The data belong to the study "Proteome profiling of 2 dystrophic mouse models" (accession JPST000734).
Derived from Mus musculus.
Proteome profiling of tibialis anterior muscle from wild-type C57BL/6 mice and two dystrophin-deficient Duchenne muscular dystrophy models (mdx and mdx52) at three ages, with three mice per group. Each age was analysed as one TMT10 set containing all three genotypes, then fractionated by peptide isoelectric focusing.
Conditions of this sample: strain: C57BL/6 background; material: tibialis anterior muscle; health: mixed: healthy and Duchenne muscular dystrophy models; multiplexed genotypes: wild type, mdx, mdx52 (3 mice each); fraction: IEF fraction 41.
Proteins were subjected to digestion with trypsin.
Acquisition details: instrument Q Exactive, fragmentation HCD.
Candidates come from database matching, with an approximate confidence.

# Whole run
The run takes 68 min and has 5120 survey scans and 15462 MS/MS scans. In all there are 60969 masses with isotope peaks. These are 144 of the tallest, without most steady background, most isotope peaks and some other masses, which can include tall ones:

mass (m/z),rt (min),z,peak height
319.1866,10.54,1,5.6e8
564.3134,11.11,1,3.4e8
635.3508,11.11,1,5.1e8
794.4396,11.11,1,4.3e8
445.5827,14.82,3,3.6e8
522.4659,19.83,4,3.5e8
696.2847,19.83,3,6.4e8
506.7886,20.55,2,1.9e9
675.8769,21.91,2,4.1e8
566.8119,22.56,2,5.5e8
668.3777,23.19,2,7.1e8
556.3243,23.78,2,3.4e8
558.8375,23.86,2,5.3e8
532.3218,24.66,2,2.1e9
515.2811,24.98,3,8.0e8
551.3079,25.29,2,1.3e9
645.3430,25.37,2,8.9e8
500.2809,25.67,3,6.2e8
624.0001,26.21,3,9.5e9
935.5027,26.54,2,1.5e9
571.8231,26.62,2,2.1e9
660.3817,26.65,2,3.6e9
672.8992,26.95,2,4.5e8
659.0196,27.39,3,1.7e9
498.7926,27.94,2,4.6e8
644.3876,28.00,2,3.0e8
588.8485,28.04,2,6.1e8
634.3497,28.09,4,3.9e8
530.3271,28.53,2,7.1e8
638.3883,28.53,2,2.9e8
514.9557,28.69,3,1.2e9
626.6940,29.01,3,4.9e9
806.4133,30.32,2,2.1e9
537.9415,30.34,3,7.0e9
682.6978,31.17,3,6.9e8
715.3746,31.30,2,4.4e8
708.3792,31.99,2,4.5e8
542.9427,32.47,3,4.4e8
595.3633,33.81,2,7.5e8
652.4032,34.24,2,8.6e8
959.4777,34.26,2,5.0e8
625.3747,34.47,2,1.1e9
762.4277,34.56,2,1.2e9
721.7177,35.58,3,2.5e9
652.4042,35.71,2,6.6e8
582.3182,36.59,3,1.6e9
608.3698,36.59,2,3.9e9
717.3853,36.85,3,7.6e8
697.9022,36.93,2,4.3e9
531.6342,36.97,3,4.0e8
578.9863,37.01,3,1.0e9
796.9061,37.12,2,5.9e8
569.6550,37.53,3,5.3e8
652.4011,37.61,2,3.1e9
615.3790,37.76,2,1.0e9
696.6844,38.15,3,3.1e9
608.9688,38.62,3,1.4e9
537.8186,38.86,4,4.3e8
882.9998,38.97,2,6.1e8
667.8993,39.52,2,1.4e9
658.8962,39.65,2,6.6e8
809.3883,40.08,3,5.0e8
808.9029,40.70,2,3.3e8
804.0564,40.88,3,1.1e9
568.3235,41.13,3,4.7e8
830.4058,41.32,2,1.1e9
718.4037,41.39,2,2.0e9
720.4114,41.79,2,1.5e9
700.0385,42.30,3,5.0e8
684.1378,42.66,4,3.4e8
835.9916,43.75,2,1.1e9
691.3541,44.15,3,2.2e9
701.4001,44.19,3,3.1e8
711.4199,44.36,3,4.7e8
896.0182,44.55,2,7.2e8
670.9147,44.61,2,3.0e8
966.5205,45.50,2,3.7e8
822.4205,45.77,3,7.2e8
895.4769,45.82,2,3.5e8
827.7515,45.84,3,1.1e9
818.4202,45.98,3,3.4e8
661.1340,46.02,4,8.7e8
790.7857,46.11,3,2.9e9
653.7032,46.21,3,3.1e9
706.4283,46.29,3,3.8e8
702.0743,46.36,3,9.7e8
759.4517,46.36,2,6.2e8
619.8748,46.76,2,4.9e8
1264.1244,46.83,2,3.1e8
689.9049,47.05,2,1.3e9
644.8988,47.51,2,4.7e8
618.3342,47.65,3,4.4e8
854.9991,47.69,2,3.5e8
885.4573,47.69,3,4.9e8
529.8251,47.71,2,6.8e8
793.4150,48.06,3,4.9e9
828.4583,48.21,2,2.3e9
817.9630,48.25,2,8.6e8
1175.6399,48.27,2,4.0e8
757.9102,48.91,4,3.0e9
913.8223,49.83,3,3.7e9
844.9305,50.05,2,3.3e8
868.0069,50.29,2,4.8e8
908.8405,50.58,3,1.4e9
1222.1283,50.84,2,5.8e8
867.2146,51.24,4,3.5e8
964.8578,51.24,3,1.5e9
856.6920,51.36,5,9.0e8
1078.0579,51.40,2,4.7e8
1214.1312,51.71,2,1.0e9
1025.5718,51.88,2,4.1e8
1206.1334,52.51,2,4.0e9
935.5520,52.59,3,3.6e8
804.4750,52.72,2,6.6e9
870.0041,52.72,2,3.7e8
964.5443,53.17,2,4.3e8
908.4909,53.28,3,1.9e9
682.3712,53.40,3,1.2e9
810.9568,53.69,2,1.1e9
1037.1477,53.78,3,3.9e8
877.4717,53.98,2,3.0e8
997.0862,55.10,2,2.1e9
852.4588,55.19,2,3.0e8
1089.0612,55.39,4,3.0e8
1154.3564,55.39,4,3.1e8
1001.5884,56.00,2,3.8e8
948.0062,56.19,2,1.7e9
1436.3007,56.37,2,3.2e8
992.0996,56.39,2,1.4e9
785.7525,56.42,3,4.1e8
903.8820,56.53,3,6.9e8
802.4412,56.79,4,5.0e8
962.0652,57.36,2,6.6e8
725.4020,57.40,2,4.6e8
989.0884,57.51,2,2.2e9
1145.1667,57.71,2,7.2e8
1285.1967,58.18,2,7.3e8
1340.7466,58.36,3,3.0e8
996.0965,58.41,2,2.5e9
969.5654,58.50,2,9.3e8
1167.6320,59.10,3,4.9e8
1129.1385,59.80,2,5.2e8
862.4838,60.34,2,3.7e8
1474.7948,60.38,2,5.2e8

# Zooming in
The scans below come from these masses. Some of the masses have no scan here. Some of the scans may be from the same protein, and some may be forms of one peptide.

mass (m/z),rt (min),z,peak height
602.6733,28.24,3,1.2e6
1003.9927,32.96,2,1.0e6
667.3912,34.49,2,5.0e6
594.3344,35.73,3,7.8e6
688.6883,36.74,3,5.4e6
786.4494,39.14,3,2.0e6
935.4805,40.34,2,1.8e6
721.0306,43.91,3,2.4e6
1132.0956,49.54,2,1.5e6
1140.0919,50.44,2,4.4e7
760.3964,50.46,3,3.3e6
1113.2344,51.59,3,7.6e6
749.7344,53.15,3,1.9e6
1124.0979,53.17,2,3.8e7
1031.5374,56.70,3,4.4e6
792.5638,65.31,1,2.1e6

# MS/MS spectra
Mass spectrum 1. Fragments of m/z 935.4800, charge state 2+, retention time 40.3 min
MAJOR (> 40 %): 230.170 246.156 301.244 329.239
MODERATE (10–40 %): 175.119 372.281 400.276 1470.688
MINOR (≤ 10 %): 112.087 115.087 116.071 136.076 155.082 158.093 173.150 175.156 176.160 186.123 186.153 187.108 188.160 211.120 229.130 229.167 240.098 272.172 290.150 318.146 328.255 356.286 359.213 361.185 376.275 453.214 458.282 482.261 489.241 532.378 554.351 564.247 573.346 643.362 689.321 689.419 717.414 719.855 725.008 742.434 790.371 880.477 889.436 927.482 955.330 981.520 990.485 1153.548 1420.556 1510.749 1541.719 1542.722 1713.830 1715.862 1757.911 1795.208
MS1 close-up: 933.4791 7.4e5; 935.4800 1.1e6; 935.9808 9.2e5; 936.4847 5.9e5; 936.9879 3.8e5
Peak assignments: 112.087 is imm(R-NH3); 136.076 is imm(Y); 155.082 is int PG; 158.093 is y1-NH3; 175.119 is y1; 229.130 is y2-NH3; 230.170 is tag ion; 246.156 is y2; 301.244 is a1; 318.146 is int PGY; 329.239 is b1; 361.185 is y3; 372.281 is a2; 400.276 is b2; 489.241 is y4; 554.351 is b4; 689.321 is y6; 689.419 is a5; 717.414 is b5; 790.371 is y7; 880.477 is b6; 889.436 is y8; 981.520 is b7; 990.485 is y9; 1153.548 is y10; 1470.688 is y13; 1541.719 is y14; 1542.722 is y14 iso1
ID: (tmt)-VAPGYYTVTAEQDAR
Confidence: near certain
Source protein: Integrin beta-4 (Itgb4, A2A863)

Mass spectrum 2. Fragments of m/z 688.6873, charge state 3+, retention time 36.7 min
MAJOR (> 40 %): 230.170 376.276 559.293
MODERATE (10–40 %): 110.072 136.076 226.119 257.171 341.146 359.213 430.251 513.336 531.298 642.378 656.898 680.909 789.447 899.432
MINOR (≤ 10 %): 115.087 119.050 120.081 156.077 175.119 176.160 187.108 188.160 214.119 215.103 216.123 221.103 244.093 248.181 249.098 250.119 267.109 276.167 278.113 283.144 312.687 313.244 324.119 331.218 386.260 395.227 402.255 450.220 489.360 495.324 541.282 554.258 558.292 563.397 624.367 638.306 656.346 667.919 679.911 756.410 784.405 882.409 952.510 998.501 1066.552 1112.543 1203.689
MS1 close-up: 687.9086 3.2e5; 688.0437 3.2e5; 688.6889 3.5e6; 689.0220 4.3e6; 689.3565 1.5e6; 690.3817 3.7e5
Peak assignments: 110.072 is imm(H); 120.081 is imm(F); 136.076 is imm(Y); 187.108 is int DV-CO; 214.119 is int VN; 215.103 is int DV; 226.119 is int PQ; 230.170 is tag ion; 244.093 is int QD; 249.098 is int EH-H2O; 250.119 is int NY-CO; 257.171 is y2^2; 267.109 is int EH; 278.113 is int NY; 312.687 is y3-H2O^2; 331.218 is a1; 341.146 is int PQD; 359.213 is b1; 376.276 is y1; 395.227 is y4^2; 402.255 is a2; 430.251 is b2; 495.324 is y2-H2O; 513.336 is y2; 531.298 is a3; 541.282 is b3-H2O; 554.258 is int PQDVN; 559.293 is b3; 624.367 is y3-H2O; 642.378 is y3; 656.346 is b4; 756.410 is a5; 784.405 is b5; 789.447 is y4; 882.409 is b6-NH3; 899.432 is b6; 952.510 is y5; 998.501 is b7; 1066.552 is y6; 1112.543 is b8
ID: (tmt)-EAEPQDVNYFEHK(tmt)
Confidence: near certain
Source protein: PDZ and LIM domain protein 3 (Pdlim3, A0A1B0GSX6)

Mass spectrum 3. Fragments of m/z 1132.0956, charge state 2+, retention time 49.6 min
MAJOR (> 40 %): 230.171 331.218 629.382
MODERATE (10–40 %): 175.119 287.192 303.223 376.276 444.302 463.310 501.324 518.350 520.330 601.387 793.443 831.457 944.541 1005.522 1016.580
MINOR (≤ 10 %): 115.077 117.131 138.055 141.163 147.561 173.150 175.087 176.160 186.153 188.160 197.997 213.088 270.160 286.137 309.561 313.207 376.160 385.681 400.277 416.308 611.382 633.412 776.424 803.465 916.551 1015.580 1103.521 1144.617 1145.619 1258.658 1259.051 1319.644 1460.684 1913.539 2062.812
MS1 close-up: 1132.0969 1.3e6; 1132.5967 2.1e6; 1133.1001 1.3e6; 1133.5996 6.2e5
Peak assignments: 213.088 is int PD; 230.171 is tag ion; 303.223 is a1; 331.218 is b1; 376.276 is y1; 416.308 is a2; 444.302 is b2; 463.310 is y2; 501.324 is b3; 520.330 is y3; 601.387 is a4; 629.382 is b4; 633.412 is y4; 776.424 is y5-NH3; 793.443 is y5; 803.465 is a5; 831.457 is b5; 916.551 is a6; 944.541 is b6; 1005.522 is y7; 1015.580 is b7; 1016.580 is b7 iso1; 1144.617 is b8; 1145.619 is b8 iso1; 1258.658 is b9; 1319.644 is y10
ID: (tmt)-TLGQW(ox)IAENPDC(cam)LGSK(tmt)
Confidence: very likely
Source protein: Mannose-6-phosphate isomerase (Mpi, Q924M7)

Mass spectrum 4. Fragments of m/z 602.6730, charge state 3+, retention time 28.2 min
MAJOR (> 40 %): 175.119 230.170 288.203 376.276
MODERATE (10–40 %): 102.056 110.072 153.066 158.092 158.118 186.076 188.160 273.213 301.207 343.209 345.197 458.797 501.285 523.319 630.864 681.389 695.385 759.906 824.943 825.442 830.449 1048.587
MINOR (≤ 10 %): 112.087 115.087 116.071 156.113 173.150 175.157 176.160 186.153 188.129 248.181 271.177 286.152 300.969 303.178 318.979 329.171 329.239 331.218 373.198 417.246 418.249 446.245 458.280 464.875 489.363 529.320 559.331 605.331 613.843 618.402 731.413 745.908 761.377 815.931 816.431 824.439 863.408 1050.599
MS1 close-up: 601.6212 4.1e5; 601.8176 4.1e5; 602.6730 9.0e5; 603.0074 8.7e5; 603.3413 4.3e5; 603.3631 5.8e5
Peak assignments: 102.056 is imm(E); 112.087 is imm(R-NH3); 158.092 is y1-NH3; 175.119 is y1; 230.170 is tag ion; 271.177 is y2-NH3; 288.203 is y2; 345.197 is b1; 417.246 is y3; 418.249 is a2; 446.245 is b2; 458.797 is b4^2; 523.319 is b5^2; 559.331 is b3; 630.864 is b7^2; 695.385 is b8^2; 731.413 is y10^2; 759.906 is b9^2; 761.377 is y6
ID: (tmt)-DTLK(tmt)ETNEELR
Confidence: near certain
Source protein: Protein Hook homolog 1 (Hook1, Q8BIL5)

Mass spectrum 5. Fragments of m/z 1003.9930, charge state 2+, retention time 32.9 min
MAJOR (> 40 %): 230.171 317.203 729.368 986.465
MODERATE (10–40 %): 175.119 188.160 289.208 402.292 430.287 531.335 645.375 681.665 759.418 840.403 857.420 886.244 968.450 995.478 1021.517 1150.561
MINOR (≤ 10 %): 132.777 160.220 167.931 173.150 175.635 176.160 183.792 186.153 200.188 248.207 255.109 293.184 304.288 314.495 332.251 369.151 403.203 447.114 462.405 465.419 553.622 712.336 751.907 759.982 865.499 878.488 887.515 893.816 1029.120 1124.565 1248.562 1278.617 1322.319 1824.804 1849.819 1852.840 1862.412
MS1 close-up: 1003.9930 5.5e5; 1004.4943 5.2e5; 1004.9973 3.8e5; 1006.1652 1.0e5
Peak assignments: 175.119 is y1; 230.171 is tag ion; 289.208 is a1; 317.203 is b1; 402.292 is a2; 403.203 is y4; 430.287 is b2; 531.335 is b3; 645.375 is b4; 712.336 is y8-NH3; 729.368 is y8; 759.418 is b5; 840.403 is y9-NH3; 857.420 is y9; 968.450 is y10-H2O; 986.465 is y10; 995.478 is p-NH3^2; 1021.517 is b7; 1150.561 is b8; 1248.562 is y12; 1278.617 is b9
ID: (tmt)-SITNNFDEQPASAGGNR
Confidence: near certain
Source protein: Interleukin-1 receptor-associated kinase 4 (Irak4, Q8R4K2)

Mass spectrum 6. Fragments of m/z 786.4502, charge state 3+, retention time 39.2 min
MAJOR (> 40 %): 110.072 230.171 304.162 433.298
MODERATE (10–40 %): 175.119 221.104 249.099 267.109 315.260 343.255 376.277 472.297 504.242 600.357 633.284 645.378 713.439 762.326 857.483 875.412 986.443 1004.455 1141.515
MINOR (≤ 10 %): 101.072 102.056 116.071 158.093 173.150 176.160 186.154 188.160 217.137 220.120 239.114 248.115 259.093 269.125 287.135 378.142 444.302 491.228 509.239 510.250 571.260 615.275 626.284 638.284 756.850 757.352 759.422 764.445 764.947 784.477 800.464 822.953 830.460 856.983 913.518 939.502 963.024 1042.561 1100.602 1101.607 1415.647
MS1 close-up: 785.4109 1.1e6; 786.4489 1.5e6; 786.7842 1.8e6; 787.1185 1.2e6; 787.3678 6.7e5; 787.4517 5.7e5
Peak assignments: 101.072 is imm(Q); 102.056 is imm(E); 230.171 is tag ion; 315.260 is a1; 343.255 is b1; 376.277 is y1; 433.298 is y2; 444.302 is a2; 472.297 is b2; 600.357 is b3; 645.378 is y4; 713.439 is b4; 759.422 is y5; 764.445 is b9^2; 764.947 is b9^2 iso1; 784.477 is b5; 822.953 is y11^2; 830.460 is y6; 856.983 is b11^2; 857.483 is b11^2 iso1; 913.518 is b6; 963.024 is b13^2; 1042.561 is b7
ID: (tmt)-LEQIAEEQK(tmt)ANPDGK(tmt)
Confidence: near certain
Source protein: RNA-binding protein Raly (Raly, Q64012)

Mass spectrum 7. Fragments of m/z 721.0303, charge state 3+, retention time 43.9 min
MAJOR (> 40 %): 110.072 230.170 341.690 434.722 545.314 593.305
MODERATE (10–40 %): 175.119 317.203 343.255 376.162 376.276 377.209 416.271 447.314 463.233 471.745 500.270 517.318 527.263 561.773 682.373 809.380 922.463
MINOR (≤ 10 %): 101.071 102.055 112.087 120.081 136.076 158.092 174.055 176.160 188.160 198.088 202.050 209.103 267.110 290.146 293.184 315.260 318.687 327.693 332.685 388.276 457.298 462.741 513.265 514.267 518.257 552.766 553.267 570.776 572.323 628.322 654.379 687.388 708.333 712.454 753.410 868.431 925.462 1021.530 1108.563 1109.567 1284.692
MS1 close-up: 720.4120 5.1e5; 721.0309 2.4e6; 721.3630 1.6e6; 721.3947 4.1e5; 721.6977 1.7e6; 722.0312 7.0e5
Peak assignments: 101.071 is imm(Q); 102.055 is imm(E); 110.072 is imm(H); 112.087 is imm(R-NH3); 158.092 is y1-NH3; 175.119 is y1; 209.103 is int HA; 230.170 is tag ion; 267.110 is int EH; 317.203 is b1; 332.685 is b4-H2O^2; 341.690 is b4^2; 376.162 is y2-NH3; 377.209 is b5^2; 388.276 is a2; 416.271 is b2; 434.722 is b6^2; 463.233 is b7^2; 517.318 is a3; 518.257 is b8-H2O^2; 527.263 is b8^2; 545.314 is b3; 561.773 is b9-H2O^2; 570.776 is b9^2; 593.305 is y4; 654.379 is a4; 682.373 is b4; 708.333 is y5; 753.410 is b5; 809.380 is y6; 868.431 is b6; 922.463 is y7; 925.462 is b7; 1021.530 is y8; 1108.563 is y9; 1109.567 is y9 iso1
ID: (tmt)-SVEHADGQSVLTDSLW(diox)R
Confidence: very likely
Source protein: Sorting nexin-4 (Snx4, Q91YJ2)

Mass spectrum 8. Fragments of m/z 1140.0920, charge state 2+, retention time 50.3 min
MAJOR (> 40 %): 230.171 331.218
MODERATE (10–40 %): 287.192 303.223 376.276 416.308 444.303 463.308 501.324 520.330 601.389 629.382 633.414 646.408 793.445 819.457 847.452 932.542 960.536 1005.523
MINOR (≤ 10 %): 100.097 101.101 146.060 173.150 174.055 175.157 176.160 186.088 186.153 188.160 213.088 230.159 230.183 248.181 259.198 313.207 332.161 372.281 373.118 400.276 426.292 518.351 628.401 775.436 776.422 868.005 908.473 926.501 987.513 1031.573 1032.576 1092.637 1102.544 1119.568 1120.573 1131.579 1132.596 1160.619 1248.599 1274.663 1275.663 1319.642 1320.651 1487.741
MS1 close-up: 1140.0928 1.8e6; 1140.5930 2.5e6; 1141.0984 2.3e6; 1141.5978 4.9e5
Against scan 3, the neutral mass is about 15.99 Da heavier. Recurring here: scan 3's b4, y1, y2, y3, y4, y5, y7 and y10. Shifted by that mass: that scan's b5 to 847.452, b6 to 960.536, b7 to 1031.573, b8 to 1160.619, b9 to 1274.663.
Peak assignments: 186.088 is int GQ; 213.088 is int PD; 230.171 is tag ion; 303.223 is a1; 331.218 is b1; 332.161 is int W(diox)I; 373.118 is int PDC(cam); 376.276 is y1; 416.308 is a2; 426.292 is b2-H2O; 444.303 is b2; 463.308 is y2; 501.324 is b3; 520.330 is y3; 601.389 is a4; 629.382 is b4; 633.414 is y4; 775.436 is y5-H2O; 776.422 is y5-NH3; 793.445 is y5; 819.457 is a5; 847.452 is b5; 908.473 is y6; 932.542 is a6; 960.536 is b6; 987.513 is y7-H2O; 1005.523 is y7; 1031.573 is b7; 1032.576 is b7 iso1; 1102.544 is y8-NH3; 1119.568 is y8; 1120.573 is y8 iso1; 1131.579 is p-NH3^2; 1160.619 is b8; 1274.663 is b9; 1275.663 is b9 iso1; 1319.642 is y10; 1320.651 is y10 iso1
ID: (tmt)-TLGQW(diox)IAENPDC(cam)LGSK(tmt)
Confidence: very likely
Source protein: Mannose-6-phosphate isomerase (Mpi, Q924M7)

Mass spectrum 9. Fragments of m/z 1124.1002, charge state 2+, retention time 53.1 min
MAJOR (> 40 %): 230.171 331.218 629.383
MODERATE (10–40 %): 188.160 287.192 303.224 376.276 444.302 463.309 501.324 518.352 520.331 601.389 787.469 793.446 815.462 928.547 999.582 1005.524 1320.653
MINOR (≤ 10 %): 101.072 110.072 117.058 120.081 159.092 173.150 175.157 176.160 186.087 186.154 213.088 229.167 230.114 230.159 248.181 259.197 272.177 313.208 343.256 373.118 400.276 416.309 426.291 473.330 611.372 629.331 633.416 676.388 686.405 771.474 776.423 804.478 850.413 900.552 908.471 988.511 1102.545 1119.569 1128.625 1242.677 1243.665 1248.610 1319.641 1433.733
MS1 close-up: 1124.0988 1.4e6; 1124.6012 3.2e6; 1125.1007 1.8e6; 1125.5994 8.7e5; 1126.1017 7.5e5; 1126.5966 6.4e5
Relative to scan 3, this peptide measures about 15.99 Da lighter. Shared peaks include scan 3's b4, y1, y2, y3, y4, y5, y7 and y10. Shifted by that mass: scan 3's b5 to 815.462, b6 to 928.547, b7 to 999.582, b8 to 1128.625, b9 to 1242.677.
Peak assignments: 101.072 is imm(Q); 159.092 is imm(W); 186.087 is int GQ; 213.088 is int PD; 230.171 is tag ion; 303.224 is a1; 331.218 is b1; 373.118 is int PDC(cam); 376.276 is y1; 416.309 is a2; 426.291 is b2-H2O; 444.302 is b2; 463.309 is y2; 473.330 is a3; 501.324 is b3; 520.331 is y3; 601.389 is a4; 611.372 is b4-H2O; 629.383 is b4; 633.416 is y4; 776.423 is y5-NH3; 787.469 is a5; 793.446 is y5; 815.462 is b5; 900.552 is a6; 908.471 is y6; 928.547 is b6; 999.582 is b7; 1005.524 is y7; 1102.545 is y8-NH3; 1119.569 is y8; 1128.625 is b8; 1242.677 is b9; 1248.610 is y9; 1319.641 is y10; 1320.653 is y10 iso1
ID: (tmt)-TLGQWIAENPDC(cam)LGSK(tmt)
Confidence: near certain
Source protein: Mannose-6-phosphate isomerase (Mpi, Q924M7)

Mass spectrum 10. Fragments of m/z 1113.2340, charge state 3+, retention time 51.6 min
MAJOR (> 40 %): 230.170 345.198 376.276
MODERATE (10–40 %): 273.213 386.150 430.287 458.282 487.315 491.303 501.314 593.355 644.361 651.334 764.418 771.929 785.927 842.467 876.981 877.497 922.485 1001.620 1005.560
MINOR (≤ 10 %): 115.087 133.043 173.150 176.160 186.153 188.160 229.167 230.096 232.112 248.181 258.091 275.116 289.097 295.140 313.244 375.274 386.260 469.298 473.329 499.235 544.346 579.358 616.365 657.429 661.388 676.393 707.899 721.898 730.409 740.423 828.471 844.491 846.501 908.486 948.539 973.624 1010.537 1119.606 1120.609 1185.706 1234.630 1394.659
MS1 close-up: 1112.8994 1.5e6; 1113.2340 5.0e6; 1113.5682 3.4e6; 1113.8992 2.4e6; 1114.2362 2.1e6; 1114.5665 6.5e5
Peak assignments: 133.043 is imm(C(cam)); 230.096 is int PC(cam)-CO; 230.170 is tag ion; 258.091 is int PC(cam); 289.097 is int C(cam)Q; 345.198 is b1; 376.276 is y1; 386.150 is int PC(cam)Q; 430.287 is a2; 458.282 is b2; 491.303 is y2; 499.235 is int PC(cam)QI; 501.314 is b4^2; 544.346 is int WK(tmt); 593.355 is b6^2; 616.365 is a3; 644.361 is b3; 651.334 is y3; 657.429 is int IWK(tmt); 721.898 is b8^2; 764.418 is y4; 785.927 is b9^2; 842.467 is b10^2; 877.497 is y5; 922.485 is b11^2; 948.539 is y6; 973.624 is a4; 1001.620 is b4; 1005.560 is y7; 1119.606 is y8; 1120.609 is y8 iso1; 1185.706 is b6; 1234.630 is y9; 1394.659 is y10
ID: (tmt)-DIWK(tmt)PSPC(cam)QIC(cam)VC(cam)DNGAILC(cam)DK(tmt) picked at isotope +1
Confidence: near certain
Source protein: Collagen alpha-2(V) chain (Col5a2, Q3U962)

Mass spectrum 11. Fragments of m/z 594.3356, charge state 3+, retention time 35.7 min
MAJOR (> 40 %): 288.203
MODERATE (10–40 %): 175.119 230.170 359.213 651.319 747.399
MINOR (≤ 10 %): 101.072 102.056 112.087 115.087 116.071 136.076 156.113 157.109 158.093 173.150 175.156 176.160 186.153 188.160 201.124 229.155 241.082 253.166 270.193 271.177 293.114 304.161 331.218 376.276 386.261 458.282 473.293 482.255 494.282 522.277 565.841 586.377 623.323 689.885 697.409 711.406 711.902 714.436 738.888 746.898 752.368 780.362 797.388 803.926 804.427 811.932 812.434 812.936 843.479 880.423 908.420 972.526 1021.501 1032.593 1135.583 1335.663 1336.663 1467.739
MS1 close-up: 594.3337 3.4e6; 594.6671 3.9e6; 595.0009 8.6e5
Peak assignments: 101.072 is imm(Q); 102.056 is imm(E); 112.087 is imm(R-NH3); 136.076 is imm(Y); 157.109 is y1-H2O; 158.093 is y1-NH3; 175.119 is y1; 230.170 is tag ion; 270.193 is y2-H2O; 271.177 is y2-NH3; 288.203 is y2; 293.114 is int YE; 331.218 is a1; 359.213 is b1; 473.293 is int K(tmt)D; 494.282 is a2; 522.277 is b2; 565.841 is y7^2; 586.377 is int IK(tmt)D; 623.323 is a3; 651.319 is b3; 689.885 is b7^2; 714.436 is int QIK(tmt)D; 738.888 is b8-NH3^2; 747.399 is b8^2; 752.368 is a4; 780.362 is b4; 880.423 is a5; 908.420 is b5; 1021.501 is b6
ID: (tmt)-EYEEQIK(tmt)DLR
Confidence: near certain
Source protein: GTPase IMAP family member 4 (Gimap4, Q99JY3)

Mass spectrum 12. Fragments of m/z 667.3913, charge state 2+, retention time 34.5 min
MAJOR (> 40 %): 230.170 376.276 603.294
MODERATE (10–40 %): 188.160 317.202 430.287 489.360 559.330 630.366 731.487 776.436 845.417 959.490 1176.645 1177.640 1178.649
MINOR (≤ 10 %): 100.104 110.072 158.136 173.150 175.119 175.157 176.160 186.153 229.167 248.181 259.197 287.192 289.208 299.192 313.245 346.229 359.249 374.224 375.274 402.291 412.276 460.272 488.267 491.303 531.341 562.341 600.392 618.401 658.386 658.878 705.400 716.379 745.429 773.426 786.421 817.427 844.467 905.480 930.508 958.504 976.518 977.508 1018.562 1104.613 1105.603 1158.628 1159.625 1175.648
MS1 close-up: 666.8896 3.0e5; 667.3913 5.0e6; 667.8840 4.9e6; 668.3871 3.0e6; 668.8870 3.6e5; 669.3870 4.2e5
Peak assignments: 230.170 is tag ion; 259.197 is a1; 287.192 is b1; 346.229 is a2; 359.249 is y1-NH3; 374.224 is b2; 376.276 is y1; 460.272 is a3; 488.267 is b3; 489.360 is y2; 600.392 is y3-H2O; 603.294 is b4; 618.401 is y3; 658.386 is p-H2O^2; 658.878 is p-NH3^2; 716.379 is b5; 731.487 is y4; 817.427 is a6; 845.417 is b6; 930.508 is a7; 958.504 is b7
ID: (tmt)-GSNDLEIK(tmt)
Confidence: near certain
Source protein: Collagen alpha-2(V) chain (Col5a2, Q3U962)

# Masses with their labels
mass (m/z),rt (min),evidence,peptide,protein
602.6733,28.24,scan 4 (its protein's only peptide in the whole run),(tmt)-DTLK(tmt)ETNEELR,Hook1 (rests on one peptide)
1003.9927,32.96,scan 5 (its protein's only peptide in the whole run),(tmt)-SITNNFDEQPASAGGNR,Irak4 (rests on one peptide)
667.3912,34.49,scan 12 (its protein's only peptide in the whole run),(tmt)-GSNDLEIK(tmt),Col5a2 (rests on one peptide)
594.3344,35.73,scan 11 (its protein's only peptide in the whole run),(tmt)-EYEEQIK(tmt)DLR,Gimap4 (rests on one peptide)
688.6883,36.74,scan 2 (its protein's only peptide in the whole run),(tmt)-EAEPQDVNYFEHK(tmt),Pdlim3 (rests on one peptide)
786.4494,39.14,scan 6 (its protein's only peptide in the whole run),(tmt)-LEQIAEEQK(tmt)ANPDGK(tmt),Raly (rests on one peptide)
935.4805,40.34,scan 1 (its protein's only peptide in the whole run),(tmt)-VAPGYYTVTAEQDAR,Itgb4 (rests on one peptide)
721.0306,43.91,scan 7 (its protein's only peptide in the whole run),(tmt)-SVEHADGQSVLTDSLW(diox)R,Snx4 (rests on one peptide)
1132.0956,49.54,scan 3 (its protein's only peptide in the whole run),(tmt)-TLGQW(ox)IAENPDC(cam)LGSK(tmt),Mpi (rests on one peptide)
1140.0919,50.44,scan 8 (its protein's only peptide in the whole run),(tmt)-TLGQW(diox)IAENPDC(cam)LGSK(tmt),Mpi (rests on one peptide)
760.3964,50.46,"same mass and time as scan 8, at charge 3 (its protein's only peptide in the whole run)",(tmt)-TLGQW(diox)IAENPDC(cam)LGSK(tmt),Mpi (rests on one peptide)
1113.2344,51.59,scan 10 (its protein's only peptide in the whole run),(tmt)-DIWK(tmt)PSPC(cam)QIC(cam)VC(cam)DNGAILC(cam)DK(tmt) picked at isotope +1,Col5a2 (rests on one peptide)
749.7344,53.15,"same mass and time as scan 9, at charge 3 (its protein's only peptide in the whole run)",(tmt)-TLGQWIAENPDC(cam)LGSK(tmt),Mpi (rests on one peptide)
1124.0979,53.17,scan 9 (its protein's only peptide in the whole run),(tmt)-TLGQWIAENPDC(cam)LGSK(tmt),Mpi (rests on one peptide)
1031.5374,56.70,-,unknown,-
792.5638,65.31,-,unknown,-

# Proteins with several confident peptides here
- Scans 10 and 12: 2 peptides of Collagen alpha-2(V) chain (Col5a2, Q3U962). These scans cover residues 51-72 and 1425-1432 of its 1497 residues.